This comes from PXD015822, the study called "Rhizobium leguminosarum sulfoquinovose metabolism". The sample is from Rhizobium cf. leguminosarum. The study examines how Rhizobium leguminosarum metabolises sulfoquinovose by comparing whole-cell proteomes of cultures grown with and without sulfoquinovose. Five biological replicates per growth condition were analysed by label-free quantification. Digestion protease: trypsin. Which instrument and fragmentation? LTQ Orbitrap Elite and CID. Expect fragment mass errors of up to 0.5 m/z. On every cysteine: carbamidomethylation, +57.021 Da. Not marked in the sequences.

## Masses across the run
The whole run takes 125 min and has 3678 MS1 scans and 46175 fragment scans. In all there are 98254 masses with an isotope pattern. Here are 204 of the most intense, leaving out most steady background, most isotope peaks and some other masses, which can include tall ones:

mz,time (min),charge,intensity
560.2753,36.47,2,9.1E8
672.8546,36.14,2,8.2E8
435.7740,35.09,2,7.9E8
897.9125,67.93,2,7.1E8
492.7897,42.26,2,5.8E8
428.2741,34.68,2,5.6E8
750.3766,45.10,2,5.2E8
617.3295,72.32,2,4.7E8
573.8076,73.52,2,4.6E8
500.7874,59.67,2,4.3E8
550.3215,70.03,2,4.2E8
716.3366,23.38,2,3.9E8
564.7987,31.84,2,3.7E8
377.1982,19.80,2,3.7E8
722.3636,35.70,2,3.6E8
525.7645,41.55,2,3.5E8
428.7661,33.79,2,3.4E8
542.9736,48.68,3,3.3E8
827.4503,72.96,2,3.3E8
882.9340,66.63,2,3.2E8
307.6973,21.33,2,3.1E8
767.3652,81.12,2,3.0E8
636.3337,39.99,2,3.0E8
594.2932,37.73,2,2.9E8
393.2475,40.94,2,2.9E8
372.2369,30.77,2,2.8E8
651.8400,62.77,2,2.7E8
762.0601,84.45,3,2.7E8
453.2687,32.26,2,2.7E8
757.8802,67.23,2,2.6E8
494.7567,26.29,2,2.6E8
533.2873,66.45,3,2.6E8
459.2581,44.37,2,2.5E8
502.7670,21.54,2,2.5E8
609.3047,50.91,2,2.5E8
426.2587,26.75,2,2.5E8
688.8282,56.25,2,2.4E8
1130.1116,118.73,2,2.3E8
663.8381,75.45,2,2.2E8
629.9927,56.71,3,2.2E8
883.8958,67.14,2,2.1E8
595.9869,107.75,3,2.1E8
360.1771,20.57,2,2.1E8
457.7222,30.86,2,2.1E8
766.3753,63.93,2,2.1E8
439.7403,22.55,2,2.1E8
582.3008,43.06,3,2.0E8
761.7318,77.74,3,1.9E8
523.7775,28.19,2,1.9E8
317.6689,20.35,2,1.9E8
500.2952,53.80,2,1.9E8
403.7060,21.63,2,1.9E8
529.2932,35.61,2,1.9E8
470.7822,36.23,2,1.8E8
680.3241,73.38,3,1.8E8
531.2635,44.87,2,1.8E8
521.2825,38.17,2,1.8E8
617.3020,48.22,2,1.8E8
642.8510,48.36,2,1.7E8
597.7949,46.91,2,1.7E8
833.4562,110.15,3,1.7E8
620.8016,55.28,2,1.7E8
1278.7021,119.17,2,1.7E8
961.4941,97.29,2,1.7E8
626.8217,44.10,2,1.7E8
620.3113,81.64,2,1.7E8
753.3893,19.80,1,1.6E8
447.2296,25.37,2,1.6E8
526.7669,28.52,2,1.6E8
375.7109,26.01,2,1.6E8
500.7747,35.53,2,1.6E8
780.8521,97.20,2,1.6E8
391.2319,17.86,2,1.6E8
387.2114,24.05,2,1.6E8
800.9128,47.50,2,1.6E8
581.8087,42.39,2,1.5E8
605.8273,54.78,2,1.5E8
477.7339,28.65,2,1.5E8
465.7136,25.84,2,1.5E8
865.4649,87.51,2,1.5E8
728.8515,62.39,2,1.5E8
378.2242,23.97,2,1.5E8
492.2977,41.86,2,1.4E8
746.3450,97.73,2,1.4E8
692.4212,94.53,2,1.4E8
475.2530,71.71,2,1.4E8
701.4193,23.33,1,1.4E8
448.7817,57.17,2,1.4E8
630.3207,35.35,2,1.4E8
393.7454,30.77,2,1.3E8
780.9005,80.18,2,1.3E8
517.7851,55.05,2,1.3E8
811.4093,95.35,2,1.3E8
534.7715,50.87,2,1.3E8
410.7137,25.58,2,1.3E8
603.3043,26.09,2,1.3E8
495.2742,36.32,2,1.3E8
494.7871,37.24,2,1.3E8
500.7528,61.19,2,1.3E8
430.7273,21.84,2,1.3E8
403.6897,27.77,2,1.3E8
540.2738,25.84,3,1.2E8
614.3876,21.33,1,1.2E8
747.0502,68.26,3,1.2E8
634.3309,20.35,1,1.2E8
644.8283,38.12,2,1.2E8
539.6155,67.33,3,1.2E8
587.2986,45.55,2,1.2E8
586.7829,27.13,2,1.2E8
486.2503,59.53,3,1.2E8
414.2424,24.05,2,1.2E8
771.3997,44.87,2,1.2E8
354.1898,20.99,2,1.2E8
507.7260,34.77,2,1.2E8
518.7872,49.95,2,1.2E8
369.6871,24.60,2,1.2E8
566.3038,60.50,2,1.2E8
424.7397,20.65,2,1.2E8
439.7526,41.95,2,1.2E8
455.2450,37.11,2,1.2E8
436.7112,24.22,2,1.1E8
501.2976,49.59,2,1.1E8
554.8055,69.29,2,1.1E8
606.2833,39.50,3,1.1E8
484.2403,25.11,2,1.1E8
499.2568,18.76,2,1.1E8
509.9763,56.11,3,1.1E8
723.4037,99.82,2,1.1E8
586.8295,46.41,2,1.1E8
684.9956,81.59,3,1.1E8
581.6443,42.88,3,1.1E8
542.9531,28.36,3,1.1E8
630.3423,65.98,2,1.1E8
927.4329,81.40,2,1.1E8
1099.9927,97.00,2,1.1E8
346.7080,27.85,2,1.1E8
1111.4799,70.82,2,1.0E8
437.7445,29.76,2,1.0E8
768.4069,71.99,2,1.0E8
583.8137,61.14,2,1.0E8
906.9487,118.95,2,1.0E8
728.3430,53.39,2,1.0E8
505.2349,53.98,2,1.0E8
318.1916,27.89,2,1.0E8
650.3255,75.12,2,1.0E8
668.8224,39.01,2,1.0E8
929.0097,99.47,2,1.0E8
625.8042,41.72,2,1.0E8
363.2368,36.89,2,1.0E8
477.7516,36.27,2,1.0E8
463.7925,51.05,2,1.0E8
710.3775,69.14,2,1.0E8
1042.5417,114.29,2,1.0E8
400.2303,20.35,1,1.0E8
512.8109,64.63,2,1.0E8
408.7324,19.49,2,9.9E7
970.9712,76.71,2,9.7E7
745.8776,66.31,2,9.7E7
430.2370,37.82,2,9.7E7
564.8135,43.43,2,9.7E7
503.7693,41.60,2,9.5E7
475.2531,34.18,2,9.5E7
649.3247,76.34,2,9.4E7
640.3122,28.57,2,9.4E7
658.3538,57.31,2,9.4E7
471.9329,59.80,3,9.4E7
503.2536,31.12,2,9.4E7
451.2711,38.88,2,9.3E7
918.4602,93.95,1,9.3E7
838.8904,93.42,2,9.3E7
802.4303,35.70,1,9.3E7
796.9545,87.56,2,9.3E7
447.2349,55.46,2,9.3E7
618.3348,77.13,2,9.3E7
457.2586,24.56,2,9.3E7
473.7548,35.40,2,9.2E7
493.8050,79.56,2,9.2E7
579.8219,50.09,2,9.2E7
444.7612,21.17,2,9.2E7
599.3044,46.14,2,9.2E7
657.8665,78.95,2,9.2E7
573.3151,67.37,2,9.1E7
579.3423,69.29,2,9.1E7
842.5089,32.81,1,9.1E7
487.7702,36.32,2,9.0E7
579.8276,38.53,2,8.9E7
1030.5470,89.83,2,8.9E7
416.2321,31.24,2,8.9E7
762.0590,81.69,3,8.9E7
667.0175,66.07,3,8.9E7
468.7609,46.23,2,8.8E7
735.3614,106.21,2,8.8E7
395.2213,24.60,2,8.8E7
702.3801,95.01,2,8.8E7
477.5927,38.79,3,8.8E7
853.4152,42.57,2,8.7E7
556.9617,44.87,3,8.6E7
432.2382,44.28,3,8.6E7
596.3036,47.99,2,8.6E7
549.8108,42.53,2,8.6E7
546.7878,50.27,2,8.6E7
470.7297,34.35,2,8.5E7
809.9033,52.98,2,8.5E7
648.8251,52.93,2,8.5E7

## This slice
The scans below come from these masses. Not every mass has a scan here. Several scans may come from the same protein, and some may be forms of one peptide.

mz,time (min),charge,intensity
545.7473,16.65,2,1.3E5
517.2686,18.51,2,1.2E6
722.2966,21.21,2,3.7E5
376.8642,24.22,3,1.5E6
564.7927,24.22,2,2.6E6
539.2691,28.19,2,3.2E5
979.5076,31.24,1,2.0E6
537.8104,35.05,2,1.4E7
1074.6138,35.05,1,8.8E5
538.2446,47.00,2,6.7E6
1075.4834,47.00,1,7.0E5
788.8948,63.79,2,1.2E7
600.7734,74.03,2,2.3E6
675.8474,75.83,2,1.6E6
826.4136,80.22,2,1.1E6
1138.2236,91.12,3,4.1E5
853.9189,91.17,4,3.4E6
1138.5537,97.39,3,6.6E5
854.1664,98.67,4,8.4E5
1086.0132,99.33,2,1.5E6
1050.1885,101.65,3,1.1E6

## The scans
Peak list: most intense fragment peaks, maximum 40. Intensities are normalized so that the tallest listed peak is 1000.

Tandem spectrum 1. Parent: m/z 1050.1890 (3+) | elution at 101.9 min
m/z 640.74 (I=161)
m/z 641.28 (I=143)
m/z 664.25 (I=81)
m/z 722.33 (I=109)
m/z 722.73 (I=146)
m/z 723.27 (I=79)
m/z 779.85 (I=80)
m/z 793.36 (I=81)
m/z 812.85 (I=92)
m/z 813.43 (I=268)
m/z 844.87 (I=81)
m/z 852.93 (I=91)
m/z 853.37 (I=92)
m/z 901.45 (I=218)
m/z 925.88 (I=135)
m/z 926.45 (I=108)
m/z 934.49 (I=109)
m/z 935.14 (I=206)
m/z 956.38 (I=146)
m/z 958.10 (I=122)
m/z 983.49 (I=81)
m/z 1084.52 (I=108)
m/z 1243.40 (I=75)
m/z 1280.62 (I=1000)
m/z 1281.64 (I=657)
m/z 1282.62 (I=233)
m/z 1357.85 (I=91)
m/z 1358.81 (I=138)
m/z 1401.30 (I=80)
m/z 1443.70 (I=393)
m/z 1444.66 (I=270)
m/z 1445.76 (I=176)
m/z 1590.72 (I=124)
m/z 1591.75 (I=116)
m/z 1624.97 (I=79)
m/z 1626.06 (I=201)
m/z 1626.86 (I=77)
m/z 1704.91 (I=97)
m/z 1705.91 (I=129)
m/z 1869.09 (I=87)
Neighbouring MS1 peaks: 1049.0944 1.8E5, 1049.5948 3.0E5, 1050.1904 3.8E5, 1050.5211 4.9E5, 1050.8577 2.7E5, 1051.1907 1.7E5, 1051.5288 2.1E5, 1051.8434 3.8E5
Candidates, best first: not identified

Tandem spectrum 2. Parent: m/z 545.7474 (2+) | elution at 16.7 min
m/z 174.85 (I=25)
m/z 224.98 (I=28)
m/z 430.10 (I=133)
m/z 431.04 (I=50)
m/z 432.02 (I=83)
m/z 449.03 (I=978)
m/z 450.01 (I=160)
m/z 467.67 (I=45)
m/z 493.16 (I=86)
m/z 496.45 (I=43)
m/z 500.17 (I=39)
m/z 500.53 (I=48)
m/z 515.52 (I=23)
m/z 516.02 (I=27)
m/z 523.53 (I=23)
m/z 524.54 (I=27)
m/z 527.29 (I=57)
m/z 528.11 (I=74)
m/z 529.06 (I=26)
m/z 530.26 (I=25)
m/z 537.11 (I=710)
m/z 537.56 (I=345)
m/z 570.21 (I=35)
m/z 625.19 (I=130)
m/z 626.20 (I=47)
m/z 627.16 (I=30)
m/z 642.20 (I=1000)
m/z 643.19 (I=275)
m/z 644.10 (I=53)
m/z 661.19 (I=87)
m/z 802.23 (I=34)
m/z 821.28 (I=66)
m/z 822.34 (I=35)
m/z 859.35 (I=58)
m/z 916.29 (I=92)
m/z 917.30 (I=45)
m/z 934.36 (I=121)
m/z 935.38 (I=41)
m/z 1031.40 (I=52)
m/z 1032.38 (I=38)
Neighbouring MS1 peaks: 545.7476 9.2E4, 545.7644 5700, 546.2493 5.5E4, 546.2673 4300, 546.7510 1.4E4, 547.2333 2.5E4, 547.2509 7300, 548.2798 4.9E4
Candidates, best first:
  RICPDCGGR: 0.99
Annotation:
y4^2	224.98
b3	430.10
b3 M+1	431.04
y4-17	432.02
y4	449.03
y4 M+1	450.01
y8^2	467.67
b4	527.29
parent-18^2	537.11
parent-17^2	537.56
b5-17	625.19
b5-17 M+1	626.20
b5	642.20
y6	661.19
b6	802.23
y7	821.28
y7 M+1	822.34
b7	859.35
b8	916.29
y8	934.36
y8 M+1	935.38

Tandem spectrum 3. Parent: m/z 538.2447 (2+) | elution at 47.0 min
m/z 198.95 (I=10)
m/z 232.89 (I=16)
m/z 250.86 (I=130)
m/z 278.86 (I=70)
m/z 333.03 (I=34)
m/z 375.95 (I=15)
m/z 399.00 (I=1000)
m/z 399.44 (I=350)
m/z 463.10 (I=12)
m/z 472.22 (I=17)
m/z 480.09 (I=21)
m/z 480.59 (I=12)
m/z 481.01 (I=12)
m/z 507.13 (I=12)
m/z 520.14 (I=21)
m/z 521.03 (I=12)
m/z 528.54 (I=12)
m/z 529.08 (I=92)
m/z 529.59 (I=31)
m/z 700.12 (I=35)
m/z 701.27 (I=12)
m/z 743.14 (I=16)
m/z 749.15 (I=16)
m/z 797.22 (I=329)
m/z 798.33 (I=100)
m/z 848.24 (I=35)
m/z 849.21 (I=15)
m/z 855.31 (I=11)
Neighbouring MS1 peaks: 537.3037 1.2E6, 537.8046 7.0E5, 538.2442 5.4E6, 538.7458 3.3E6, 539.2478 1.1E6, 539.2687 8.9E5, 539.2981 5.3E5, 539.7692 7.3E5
Candidates, best first:
  DYPYGFASR: 0.99
Annotation:
a2	250.86
b2	278.86
y3	333.03
y7^2	399.00
y4	480.09
y5-17	520.14
parent-18^2	529.08
y6	700.12
y6 M+1	701.27
b6	743.14
y7	797.22
y7 M+1	798.33

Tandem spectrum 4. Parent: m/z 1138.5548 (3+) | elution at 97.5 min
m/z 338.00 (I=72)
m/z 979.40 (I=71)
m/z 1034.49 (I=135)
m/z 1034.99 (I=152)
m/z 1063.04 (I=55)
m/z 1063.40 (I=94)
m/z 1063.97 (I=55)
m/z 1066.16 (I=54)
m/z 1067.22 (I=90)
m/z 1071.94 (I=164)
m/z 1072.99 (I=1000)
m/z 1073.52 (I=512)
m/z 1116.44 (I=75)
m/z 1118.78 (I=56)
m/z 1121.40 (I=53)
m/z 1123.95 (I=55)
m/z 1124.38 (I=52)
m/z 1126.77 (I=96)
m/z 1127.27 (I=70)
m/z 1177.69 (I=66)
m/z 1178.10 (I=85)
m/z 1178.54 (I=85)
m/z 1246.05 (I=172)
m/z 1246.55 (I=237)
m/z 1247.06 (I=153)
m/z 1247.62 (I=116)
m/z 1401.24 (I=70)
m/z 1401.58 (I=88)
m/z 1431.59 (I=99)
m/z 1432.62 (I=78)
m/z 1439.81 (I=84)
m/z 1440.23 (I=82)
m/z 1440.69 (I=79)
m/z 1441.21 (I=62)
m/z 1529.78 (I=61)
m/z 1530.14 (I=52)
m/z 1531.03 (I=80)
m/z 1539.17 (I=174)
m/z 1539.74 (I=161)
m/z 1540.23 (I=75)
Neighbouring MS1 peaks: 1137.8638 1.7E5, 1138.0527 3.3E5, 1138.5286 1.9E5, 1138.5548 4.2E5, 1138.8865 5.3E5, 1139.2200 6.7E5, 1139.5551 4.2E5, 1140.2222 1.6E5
Candidates, best first: none found

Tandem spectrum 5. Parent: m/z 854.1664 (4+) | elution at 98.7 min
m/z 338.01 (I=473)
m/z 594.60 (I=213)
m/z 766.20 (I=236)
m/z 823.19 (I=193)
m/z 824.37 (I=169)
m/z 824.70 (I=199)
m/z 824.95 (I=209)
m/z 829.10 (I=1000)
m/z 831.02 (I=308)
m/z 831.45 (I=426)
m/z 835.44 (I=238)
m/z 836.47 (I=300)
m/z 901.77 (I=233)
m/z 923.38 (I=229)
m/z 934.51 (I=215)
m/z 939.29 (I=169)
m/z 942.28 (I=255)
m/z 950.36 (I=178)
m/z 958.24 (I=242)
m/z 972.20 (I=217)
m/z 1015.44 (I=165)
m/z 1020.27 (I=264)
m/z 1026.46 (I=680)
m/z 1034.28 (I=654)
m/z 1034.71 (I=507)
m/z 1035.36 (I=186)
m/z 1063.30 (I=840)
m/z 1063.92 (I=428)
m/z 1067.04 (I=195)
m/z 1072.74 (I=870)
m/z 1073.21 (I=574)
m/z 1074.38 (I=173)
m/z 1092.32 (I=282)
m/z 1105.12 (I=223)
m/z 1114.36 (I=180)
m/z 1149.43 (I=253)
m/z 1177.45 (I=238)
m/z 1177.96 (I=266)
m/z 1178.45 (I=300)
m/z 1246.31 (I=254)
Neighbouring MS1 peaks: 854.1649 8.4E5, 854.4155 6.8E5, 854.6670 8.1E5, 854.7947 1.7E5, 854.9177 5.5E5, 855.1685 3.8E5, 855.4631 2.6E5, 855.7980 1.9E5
Candidates, best first:
  TPN[Deamidated]GENPLVHGATPILGVDVWEHSYYIDYR: 0.75
  TPNGEN[Deamidated]PLVHGATPILGVDVWEHSYYIDYR: 0.15
Positional isomers that this scan does not fully resolve.
Annotation, assuming the first:
y2	338.01
y21^3	831.45
b17^2	835.44
y14^2 or y23^3	901.77
b9	923.38
b19^2	942.28
b26^3	950.36
y15^2	958.24
y25^3	972.20
y26^3	1015.44
b28^3	1026.46
y27^3	1034.28
y17^2	1063.30
y28^3	1072.74
y19^2 or b22^2	1149.43
y20^2	1177.96
y21^2	1246.31

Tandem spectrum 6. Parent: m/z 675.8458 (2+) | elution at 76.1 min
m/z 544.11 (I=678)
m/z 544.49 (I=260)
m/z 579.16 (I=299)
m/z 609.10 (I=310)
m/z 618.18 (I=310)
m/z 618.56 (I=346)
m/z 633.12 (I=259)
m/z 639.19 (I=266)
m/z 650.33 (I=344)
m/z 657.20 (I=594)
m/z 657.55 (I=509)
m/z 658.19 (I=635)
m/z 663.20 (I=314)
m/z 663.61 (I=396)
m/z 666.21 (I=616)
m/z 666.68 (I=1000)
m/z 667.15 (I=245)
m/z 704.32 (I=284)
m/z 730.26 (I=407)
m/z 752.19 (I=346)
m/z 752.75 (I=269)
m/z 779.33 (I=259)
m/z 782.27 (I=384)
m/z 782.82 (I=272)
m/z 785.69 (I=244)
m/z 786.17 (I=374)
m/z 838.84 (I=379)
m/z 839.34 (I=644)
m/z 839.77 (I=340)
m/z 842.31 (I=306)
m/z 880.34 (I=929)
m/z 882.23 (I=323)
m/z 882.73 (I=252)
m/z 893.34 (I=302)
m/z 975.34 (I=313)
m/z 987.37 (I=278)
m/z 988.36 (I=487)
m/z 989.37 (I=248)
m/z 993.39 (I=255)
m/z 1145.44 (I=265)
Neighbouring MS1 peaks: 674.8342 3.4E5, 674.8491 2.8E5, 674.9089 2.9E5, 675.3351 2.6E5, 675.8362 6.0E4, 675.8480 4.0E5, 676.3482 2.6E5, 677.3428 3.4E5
Candidates, best first: no reliable match

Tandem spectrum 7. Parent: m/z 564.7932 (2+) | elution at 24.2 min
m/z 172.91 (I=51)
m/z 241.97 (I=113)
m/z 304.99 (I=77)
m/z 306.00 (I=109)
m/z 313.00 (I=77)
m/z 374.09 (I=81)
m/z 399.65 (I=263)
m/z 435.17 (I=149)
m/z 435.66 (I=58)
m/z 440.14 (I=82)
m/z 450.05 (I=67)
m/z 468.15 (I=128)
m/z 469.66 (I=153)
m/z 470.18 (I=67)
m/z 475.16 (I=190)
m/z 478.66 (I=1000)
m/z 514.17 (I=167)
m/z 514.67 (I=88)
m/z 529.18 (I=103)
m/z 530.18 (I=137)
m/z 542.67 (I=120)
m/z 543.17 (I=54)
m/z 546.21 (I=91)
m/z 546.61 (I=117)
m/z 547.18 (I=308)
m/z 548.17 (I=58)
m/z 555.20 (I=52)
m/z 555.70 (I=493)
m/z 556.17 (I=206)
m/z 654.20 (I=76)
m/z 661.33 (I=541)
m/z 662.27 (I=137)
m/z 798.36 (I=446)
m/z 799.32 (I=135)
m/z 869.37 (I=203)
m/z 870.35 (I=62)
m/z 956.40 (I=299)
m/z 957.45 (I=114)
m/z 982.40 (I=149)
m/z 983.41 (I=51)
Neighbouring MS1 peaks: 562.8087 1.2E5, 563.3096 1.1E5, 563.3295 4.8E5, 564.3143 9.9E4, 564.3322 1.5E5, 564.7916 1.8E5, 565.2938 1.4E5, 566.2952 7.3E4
Candidates, best first:
  TASAHWTGGLK: 0.99
Annotation:
b2	172.91
b3-18	241.97
b4-18	313.00
y4	374.09
y7^2	399.65
y8^2 or b9^2	435.17
a5	440.14
b5-18	450.05
b5	468.15
y9-18^2	469.66
y5	475.16
y9^2	478.66
y10^2	514.17
parent-18^2	555.70
b6	654.20
y6	661.33
y6 M+1	662.27
y7	798.36
y7 M+1	799.32
y8 or b9	869.37
y9	956.40
y9 M+1	957.45
b10	982.40
b10 M+1	983.41

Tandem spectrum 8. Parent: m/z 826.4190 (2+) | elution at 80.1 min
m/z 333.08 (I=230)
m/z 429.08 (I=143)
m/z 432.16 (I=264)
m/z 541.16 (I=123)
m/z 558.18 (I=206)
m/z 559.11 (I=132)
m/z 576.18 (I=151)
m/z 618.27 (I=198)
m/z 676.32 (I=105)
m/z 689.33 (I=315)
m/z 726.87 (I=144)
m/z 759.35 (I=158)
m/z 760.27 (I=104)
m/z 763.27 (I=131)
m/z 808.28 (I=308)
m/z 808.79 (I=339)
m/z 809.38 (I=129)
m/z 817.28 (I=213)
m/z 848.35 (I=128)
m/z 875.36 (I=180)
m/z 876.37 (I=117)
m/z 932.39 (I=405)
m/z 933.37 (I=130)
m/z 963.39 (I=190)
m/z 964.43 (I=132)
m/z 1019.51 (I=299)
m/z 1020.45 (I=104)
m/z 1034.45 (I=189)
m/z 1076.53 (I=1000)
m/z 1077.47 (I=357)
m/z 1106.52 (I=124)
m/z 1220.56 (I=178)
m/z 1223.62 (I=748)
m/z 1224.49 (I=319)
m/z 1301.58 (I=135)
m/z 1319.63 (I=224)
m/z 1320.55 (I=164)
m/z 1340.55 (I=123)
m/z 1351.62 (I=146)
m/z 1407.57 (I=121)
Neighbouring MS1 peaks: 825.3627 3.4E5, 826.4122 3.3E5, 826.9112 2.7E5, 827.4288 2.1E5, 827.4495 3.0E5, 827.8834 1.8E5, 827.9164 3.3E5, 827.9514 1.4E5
Candidates, best first:
  AGATQFGSGWAWVSVK: 0.90
Annotation:
y3	333.08
b5	429.08
y4	432.16
b6-18	558.18
b6	576.18
y5	618.27
y12^2	676.32
y6	689.33
y13^2	726.87
b9-18	759.35
parent-18^2	817.28
y7	875.36
y7 M+1	876.37
y8	932.39
y8 M+1	933.37
b10	963.39
b10 M+1	964.43
y9	1019.51
y9 M+1	1020.45
b11	1034.45
y10	1076.53
y10 M+1	1077.47
b12	1220.56
y11	1223.62
y11 M+1	1224.49
b13-18	1301.58
b13	1319.63
b13 M+1	1320.55
y12	1351.62

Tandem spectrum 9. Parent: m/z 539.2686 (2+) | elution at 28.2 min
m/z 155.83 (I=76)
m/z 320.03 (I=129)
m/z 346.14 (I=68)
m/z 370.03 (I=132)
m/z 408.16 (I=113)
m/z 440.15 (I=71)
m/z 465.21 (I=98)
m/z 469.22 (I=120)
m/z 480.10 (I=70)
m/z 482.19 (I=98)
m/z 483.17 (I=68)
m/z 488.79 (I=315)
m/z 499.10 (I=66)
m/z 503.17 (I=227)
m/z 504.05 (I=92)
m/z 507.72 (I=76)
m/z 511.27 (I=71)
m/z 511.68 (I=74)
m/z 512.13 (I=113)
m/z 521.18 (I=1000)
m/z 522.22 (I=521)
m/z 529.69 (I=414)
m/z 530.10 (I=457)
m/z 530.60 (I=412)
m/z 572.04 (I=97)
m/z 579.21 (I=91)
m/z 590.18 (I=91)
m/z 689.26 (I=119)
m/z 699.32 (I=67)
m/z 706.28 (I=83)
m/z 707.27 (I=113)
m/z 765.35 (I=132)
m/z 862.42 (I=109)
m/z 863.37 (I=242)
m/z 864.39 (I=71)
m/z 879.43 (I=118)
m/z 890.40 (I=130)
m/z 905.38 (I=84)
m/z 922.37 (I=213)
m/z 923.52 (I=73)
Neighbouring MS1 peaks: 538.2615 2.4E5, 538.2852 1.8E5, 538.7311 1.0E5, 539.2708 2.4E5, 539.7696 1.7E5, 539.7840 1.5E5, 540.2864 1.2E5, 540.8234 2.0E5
Candidates, best first:
  TPNGENPLVH: 0.99
Annotation:
b4	370.03
y8^2	440.15
y4	465.21
b5-17	482.19
y9^2	488.79
b5	499.10
parent-18^2	530.10
y5	579.21
y7	765.35
y8-17	862.42
y8	879.43
b9-17	905.38
b9	922.37
b9 M+1	923.52

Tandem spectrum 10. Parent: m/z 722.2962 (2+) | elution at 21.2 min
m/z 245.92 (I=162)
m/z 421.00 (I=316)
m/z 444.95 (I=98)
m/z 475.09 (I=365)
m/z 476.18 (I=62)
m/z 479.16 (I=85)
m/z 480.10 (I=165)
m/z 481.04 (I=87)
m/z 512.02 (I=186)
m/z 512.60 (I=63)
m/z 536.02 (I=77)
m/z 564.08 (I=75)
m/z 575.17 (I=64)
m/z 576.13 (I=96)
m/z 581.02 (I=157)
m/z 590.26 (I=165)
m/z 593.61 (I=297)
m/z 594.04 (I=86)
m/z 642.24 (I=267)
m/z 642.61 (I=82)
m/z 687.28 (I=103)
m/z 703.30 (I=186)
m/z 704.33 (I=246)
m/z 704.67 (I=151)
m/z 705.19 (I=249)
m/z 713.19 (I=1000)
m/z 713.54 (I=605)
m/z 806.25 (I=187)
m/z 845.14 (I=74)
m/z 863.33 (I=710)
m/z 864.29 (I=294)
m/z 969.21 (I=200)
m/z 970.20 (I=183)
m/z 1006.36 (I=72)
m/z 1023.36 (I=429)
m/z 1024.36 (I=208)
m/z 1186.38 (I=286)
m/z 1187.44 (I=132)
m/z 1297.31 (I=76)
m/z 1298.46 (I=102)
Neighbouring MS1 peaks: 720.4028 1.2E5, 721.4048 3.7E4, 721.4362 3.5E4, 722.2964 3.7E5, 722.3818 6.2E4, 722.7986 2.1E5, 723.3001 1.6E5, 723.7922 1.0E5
Candidates, best first:
  CPYCGSEDTQVK: 0.99
Annotation:
y2	245.92
b3	421.00
y4	475.09
y4 M+1	476.18
y9^2	512.02
b4-17	564.08
b4	581.02
y5	590.26
y10^2	593.61
y11^2	642.24
parent-18^2	713.19
y7	806.25
y8-18	845.14
y8	863.33
y8 M+1	864.29
b8	969.21
y9-17	1006.36
y9	1023.36
y9 M+1	1024.36
y10	1186.38
y10 M+1	1187.44
b11	1297.31

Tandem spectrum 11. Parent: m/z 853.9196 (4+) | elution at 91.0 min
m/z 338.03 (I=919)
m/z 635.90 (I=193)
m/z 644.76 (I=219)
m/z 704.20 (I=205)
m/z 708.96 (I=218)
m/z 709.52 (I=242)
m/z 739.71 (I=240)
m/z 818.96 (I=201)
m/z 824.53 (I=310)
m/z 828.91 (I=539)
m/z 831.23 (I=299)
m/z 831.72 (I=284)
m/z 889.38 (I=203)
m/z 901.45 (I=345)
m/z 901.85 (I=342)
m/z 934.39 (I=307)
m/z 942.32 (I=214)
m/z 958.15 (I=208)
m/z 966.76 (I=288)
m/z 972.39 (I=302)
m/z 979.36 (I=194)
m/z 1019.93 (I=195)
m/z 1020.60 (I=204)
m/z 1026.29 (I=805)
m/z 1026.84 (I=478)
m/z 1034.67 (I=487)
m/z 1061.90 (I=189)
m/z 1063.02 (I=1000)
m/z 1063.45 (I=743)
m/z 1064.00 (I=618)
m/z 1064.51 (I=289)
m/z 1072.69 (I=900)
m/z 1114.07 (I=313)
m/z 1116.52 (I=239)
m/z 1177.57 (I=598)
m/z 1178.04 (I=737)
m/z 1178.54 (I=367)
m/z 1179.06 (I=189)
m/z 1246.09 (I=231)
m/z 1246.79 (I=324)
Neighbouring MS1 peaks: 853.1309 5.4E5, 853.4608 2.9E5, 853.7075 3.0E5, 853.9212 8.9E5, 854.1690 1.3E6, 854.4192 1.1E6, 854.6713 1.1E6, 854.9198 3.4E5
Candidates, best first:
  TPNGENPLVHGATPILGVDVWEHSYYIDYR: 0.90
Annotation:
y2	338.03
b13^2	644.76
y21^3	831.23
y14^2	901.45
y24^3	934.39
b19^2	942.32
y15^2	958.15
y25^3	972.39
y7	979.36
y17^2	1063.02
y8 or b11	1116.52
y20^2	1178.04
y21^2	1246.09

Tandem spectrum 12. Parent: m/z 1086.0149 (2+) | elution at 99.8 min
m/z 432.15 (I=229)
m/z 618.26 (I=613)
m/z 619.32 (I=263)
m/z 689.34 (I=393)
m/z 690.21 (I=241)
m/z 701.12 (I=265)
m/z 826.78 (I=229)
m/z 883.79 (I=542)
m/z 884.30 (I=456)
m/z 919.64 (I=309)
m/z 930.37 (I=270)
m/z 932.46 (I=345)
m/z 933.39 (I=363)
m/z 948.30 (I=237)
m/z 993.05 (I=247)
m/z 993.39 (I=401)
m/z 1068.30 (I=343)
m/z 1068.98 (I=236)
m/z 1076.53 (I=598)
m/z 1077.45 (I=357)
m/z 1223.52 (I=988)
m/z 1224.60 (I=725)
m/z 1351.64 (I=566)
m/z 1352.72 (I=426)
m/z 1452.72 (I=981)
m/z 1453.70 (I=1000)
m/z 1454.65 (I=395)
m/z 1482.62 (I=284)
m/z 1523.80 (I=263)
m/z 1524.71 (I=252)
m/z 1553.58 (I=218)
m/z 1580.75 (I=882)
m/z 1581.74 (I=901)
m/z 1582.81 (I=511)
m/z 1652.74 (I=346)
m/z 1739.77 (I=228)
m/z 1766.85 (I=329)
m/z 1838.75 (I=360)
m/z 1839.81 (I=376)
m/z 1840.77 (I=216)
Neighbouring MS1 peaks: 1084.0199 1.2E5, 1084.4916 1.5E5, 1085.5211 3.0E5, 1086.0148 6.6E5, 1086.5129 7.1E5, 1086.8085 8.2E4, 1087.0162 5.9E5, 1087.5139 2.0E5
Compared with scan 8, this peptide measures about 519.19 Da heavier. The peaks in common include scan 8's y4, y5, y6, y8, y10 and y11. Moved by the same mass: that scan's b5 to 948.30 (b10 here), b10 to 1482.62 (b15 here), b11 to 1553.58 (b16 here), b12 to 1739.77 (b17 here), b13 to 1838.75 (b18 here).
Candidates, best first:
  ADFANAGATQ[Deamidated]FGSGWAWVSVK: 0.65
  ADFAN[Deamidated]AGATQFGSGWAWVSVK: 0.15
Positional isomers that this scan does not fully resolve.
Annotation, assuming the first:
y4	432.15
y5	618.26
y5 M+1	619.32
y6	689.34
b8-17	701.12
y16^2	826.78
y17^2	883.79
y18^2	919.64
b10-18	930.37
y8	932.46
b10	948.30
y19^2	993.39
y10	1076.53
y11	1223.52
y11 M+1	1224.60
y13	1453.70
y13 M+1	1454.65
b15	1482.62
y14	1524.71
b16	1553.58
y15	1581.74
y15 M+1	1582.81
y16	1652.74
b17	1739.77
y17	1766.85
b18	1838.75
b18 M+1	1839.81

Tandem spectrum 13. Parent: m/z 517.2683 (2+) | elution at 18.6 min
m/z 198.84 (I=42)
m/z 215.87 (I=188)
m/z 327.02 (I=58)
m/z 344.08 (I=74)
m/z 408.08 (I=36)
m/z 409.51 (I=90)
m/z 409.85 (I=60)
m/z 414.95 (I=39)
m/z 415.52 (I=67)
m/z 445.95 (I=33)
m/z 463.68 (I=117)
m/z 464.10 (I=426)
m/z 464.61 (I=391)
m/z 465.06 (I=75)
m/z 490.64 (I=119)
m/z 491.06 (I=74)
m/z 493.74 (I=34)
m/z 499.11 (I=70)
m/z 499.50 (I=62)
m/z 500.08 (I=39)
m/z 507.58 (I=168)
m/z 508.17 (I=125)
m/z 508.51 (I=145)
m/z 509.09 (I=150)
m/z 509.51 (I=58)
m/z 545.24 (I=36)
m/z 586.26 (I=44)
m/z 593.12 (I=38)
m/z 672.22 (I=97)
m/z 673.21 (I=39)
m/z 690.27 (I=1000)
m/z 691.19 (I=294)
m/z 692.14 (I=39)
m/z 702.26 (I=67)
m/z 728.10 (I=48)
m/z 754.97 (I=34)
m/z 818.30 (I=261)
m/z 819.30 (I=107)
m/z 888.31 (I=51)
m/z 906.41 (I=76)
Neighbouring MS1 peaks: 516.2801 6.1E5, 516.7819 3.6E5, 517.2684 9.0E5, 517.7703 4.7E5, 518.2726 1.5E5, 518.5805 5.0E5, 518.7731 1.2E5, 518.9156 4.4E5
Candidates, best first: no peptide assigned

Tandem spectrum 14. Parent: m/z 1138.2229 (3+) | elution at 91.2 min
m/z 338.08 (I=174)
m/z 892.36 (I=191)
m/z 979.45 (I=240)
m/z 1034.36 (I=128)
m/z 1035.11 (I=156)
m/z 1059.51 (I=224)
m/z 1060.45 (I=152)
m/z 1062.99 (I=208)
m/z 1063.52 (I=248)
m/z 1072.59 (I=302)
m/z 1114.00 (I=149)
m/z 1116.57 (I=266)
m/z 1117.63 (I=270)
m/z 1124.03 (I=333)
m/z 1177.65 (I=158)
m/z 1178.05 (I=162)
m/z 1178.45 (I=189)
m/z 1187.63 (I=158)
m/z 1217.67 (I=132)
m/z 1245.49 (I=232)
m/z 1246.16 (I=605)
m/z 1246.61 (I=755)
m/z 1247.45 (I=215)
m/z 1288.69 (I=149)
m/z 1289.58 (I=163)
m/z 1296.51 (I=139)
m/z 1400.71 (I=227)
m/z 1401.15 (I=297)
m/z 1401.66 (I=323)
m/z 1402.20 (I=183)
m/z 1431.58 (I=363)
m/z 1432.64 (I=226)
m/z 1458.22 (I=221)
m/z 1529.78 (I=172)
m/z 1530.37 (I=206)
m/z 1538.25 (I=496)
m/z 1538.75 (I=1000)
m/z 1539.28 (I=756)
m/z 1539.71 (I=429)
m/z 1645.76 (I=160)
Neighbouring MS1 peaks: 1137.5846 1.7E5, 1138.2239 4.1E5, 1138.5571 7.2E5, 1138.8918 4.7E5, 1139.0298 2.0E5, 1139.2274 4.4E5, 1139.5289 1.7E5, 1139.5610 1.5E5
Same neutral mass as scan 11, in a different charge state and at about the same time. Shared peaks include scan 11's y2, y7, y17^2, y20^2 and y21^2.
Candidates, best first:
  TPNGENPLVHGATPILGVDVWEHSYYIDYR: 0.90
Annotation:
y2	338.08
y6	892.36
y7	979.45
y27^3	1034.36
b10	1059.51
b10 M+1	1060.45
y17^2	1063.52
y28^3	1072.59
y18^2	1114.00
y8 or b11	1116.57
y20^2	1178.05
b12	1187.63
b23^2	1217.67
y9	1245.49
y21^2	1246.16
b13	1288.69
y24^2	1401.15
y10	1431.58
y10 M+1	1432.64
y25^2	1458.22
b28^2	1538.25
y12	1645.76

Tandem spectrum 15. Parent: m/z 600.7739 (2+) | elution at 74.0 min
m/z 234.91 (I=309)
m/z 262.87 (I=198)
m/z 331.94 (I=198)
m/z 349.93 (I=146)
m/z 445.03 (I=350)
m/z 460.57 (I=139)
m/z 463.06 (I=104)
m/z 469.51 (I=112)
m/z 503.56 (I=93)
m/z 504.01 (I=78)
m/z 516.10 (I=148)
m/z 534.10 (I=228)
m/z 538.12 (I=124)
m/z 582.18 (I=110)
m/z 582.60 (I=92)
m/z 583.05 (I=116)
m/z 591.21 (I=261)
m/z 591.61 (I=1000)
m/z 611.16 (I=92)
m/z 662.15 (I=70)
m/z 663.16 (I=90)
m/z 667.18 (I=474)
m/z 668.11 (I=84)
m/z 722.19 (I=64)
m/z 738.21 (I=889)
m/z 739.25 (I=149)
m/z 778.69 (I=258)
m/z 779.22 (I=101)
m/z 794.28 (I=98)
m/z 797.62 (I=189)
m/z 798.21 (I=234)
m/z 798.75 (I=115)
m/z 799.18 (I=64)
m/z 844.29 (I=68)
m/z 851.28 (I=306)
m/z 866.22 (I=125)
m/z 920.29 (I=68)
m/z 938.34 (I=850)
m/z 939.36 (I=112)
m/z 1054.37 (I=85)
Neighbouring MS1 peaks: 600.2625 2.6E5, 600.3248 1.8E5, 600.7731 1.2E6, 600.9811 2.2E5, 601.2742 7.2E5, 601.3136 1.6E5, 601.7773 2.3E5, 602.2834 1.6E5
Candidates, best first:
  DFSLAEDFEK: 0.99
Annotation:
a2	234.91
b2	262.87
b3-18	331.94
b3	349.93
b4-18	445.03
y8-18^2	460.57
b4	463.06
y8^2	469.51
b5-18	516.10
b5	534.10
y4	538.12
parent-18^2	591.61
b6	663.16
y5	667.18
y5 M+1	668.11
y6	738.21
y6 M+1	739.25
y7	851.28
y8-18	920.29
y8	938.34
y8 M+1	939.36
b9	1054.37

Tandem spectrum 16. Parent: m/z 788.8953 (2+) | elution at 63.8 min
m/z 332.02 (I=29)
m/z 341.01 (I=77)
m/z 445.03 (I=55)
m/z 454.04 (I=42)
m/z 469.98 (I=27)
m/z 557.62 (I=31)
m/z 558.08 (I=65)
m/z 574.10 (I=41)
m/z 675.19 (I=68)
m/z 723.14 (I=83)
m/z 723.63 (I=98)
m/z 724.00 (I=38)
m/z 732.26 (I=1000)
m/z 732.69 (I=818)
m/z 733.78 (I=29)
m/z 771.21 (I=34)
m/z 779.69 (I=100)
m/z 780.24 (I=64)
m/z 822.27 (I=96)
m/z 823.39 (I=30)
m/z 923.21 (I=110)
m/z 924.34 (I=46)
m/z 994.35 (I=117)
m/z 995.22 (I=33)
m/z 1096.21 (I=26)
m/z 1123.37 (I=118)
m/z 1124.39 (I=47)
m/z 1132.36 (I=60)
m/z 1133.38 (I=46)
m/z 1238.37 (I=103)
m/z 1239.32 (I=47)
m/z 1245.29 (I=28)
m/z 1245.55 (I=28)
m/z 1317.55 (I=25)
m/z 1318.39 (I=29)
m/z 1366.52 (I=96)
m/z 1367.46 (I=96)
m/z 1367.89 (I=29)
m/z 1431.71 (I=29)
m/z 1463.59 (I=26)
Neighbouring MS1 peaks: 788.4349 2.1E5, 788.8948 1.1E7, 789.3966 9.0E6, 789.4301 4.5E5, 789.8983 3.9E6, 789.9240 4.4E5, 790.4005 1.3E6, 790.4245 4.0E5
Candidates, best first:
  IPGADEATFTELANK: 0.99
Annotation:
y3	332.02
y4	445.03
b5	454.04
y5	574.10
y6	675.19
y14-18^2	723.14
y14^2	732.26
parent-18^2	779.69
y7	822.27
y7 M+1	823.39
y8	923.21
y8 M+1	924.34
y9	994.35
y9 M+1	995.22
y10	1123.37
y10 M+1	1124.39
b11	1132.36
b11 M+1	1133.38
y11	1238.37
y11 M+1	1239.32
b12	1245.29
y13	1366.52
y13 M+1	1367.46
y14	1463.59

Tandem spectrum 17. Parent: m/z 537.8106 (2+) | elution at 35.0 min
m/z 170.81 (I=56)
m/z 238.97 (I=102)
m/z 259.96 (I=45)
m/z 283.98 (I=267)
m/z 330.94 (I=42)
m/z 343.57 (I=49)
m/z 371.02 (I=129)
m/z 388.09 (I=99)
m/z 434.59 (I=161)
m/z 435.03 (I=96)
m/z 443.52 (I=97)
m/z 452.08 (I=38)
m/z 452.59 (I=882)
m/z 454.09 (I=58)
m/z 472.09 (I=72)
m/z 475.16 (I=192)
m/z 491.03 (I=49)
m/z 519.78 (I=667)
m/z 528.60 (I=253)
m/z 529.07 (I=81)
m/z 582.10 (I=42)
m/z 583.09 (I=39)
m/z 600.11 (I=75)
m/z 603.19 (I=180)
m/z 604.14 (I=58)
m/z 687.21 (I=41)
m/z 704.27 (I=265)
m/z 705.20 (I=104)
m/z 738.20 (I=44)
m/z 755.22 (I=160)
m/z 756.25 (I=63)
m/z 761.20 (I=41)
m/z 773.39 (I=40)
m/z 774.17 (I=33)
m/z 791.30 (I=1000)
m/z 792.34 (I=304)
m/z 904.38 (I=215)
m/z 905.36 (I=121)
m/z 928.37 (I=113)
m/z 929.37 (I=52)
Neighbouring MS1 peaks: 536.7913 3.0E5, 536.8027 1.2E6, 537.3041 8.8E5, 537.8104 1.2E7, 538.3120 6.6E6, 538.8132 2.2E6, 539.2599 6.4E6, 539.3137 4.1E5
Candidates, best first:
  GLISTQSGALK: 0.99
Annotation:
y2	259.96
b3	283.98
y3	330.94
y7-18^2	343.57
b4	371.02
y4	388.09
y9^2	452.59
b5-18	454.09
b5	472.09
y5	475.16
parent-18^2	528.60
b6-18	582.10
b6	600.11
y6	603.19
y6 M+1	604.14
y7	704.27
y7 M+1	705.20
y8-18	773.39
y8	791.30
y8 M+1	792.34
y9	904.38
y9 M+1	905.36
b10	928.37
b10 M+1	929.37

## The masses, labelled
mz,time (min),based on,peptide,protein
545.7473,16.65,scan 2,RICPDCGGR,nrdR
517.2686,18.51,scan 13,unknown,-
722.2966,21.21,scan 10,CPYCGSEDTQVK,nrdR
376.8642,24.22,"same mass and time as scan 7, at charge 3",TASAHWTGGLK,OsmC family peroxiredoxin (A0A1B1CC61)
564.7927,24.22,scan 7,TASAHWTGGLK,OsmC family peroxiredoxin (A0A1B1CC61)
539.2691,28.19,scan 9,TPNGENPLVH,Superoxide dismutase (A0ACD5F7V9)
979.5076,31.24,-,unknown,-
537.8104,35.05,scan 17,GLISTQSGALK,OsmC family peroxiredoxin (A0A1B1CC61)
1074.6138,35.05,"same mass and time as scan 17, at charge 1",GLISTQSGALK,OsmC family peroxiredoxin (A0A1B1CC61)
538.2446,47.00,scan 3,DYPYGFASR,OsmC family peroxiredoxin (A0A1B1CC61)
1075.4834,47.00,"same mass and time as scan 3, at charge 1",DYPYGFASR,OsmC family peroxiredoxin (A0A1B1CC61)
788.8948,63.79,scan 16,IPGADEATFTELANK,OsmC family peroxiredoxin (A0A1B1CC61)
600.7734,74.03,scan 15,DFSLAEDFEK,nrdR
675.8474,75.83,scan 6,unknown,-
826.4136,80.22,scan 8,AGATQFGSGWAWVSVK,Superoxide dismutase (A0ACD5F7V9)
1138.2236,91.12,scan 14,TPNGENPLVHGATPILGVDVWEHSYYIDYR,Superoxide dismutase (A0ACD5F7V9)
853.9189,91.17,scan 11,TPNGENPLVHGATPILGVDVWEHSYYIDYR,Superoxide dismutase (A0ACD5F7V9)
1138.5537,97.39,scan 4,unknown,-
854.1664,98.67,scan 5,TPN[Deamidated]GENPLVHGATPILGVDVWEHSYYIDYR (site uncertain),Superoxide dismutase (A0ACD5F7V9)
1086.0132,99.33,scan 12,ADFANAGATQ[Deamidated]FGSGWAWVSVK (uncertain),"Superoxide dismutase (A0ACD5F7V9), if the peptide is right"
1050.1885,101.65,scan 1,unknown,-

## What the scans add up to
- Scans 2, 10 and 15: 3 peptides of Transcriptional repressor NrdR (nrdR, B5ZXT9, Rhizobium leguminosarum). These scans cover residues 3-14, 29-37 and 133-142 of its 158 residues.
- Scans 3, 7, 16 and 17: 4 peptides of OsmC family peroxiredoxin (BA011_17215, A0A1B1CC61, Rhizobium leguminosarum). These scans cover residues 6-16, 20-39 and 106-120 of its 143 residues.
- Scans 5, 8, 9, 11 and 14: 3 peptides of Superoxide dismutase (A4A59_005185, A0ACD5F7V9, Rhizobium leguminosarum). These scans cover residues 118-133 and 142-171 of its 200 residues. Scan 12 may belong here too.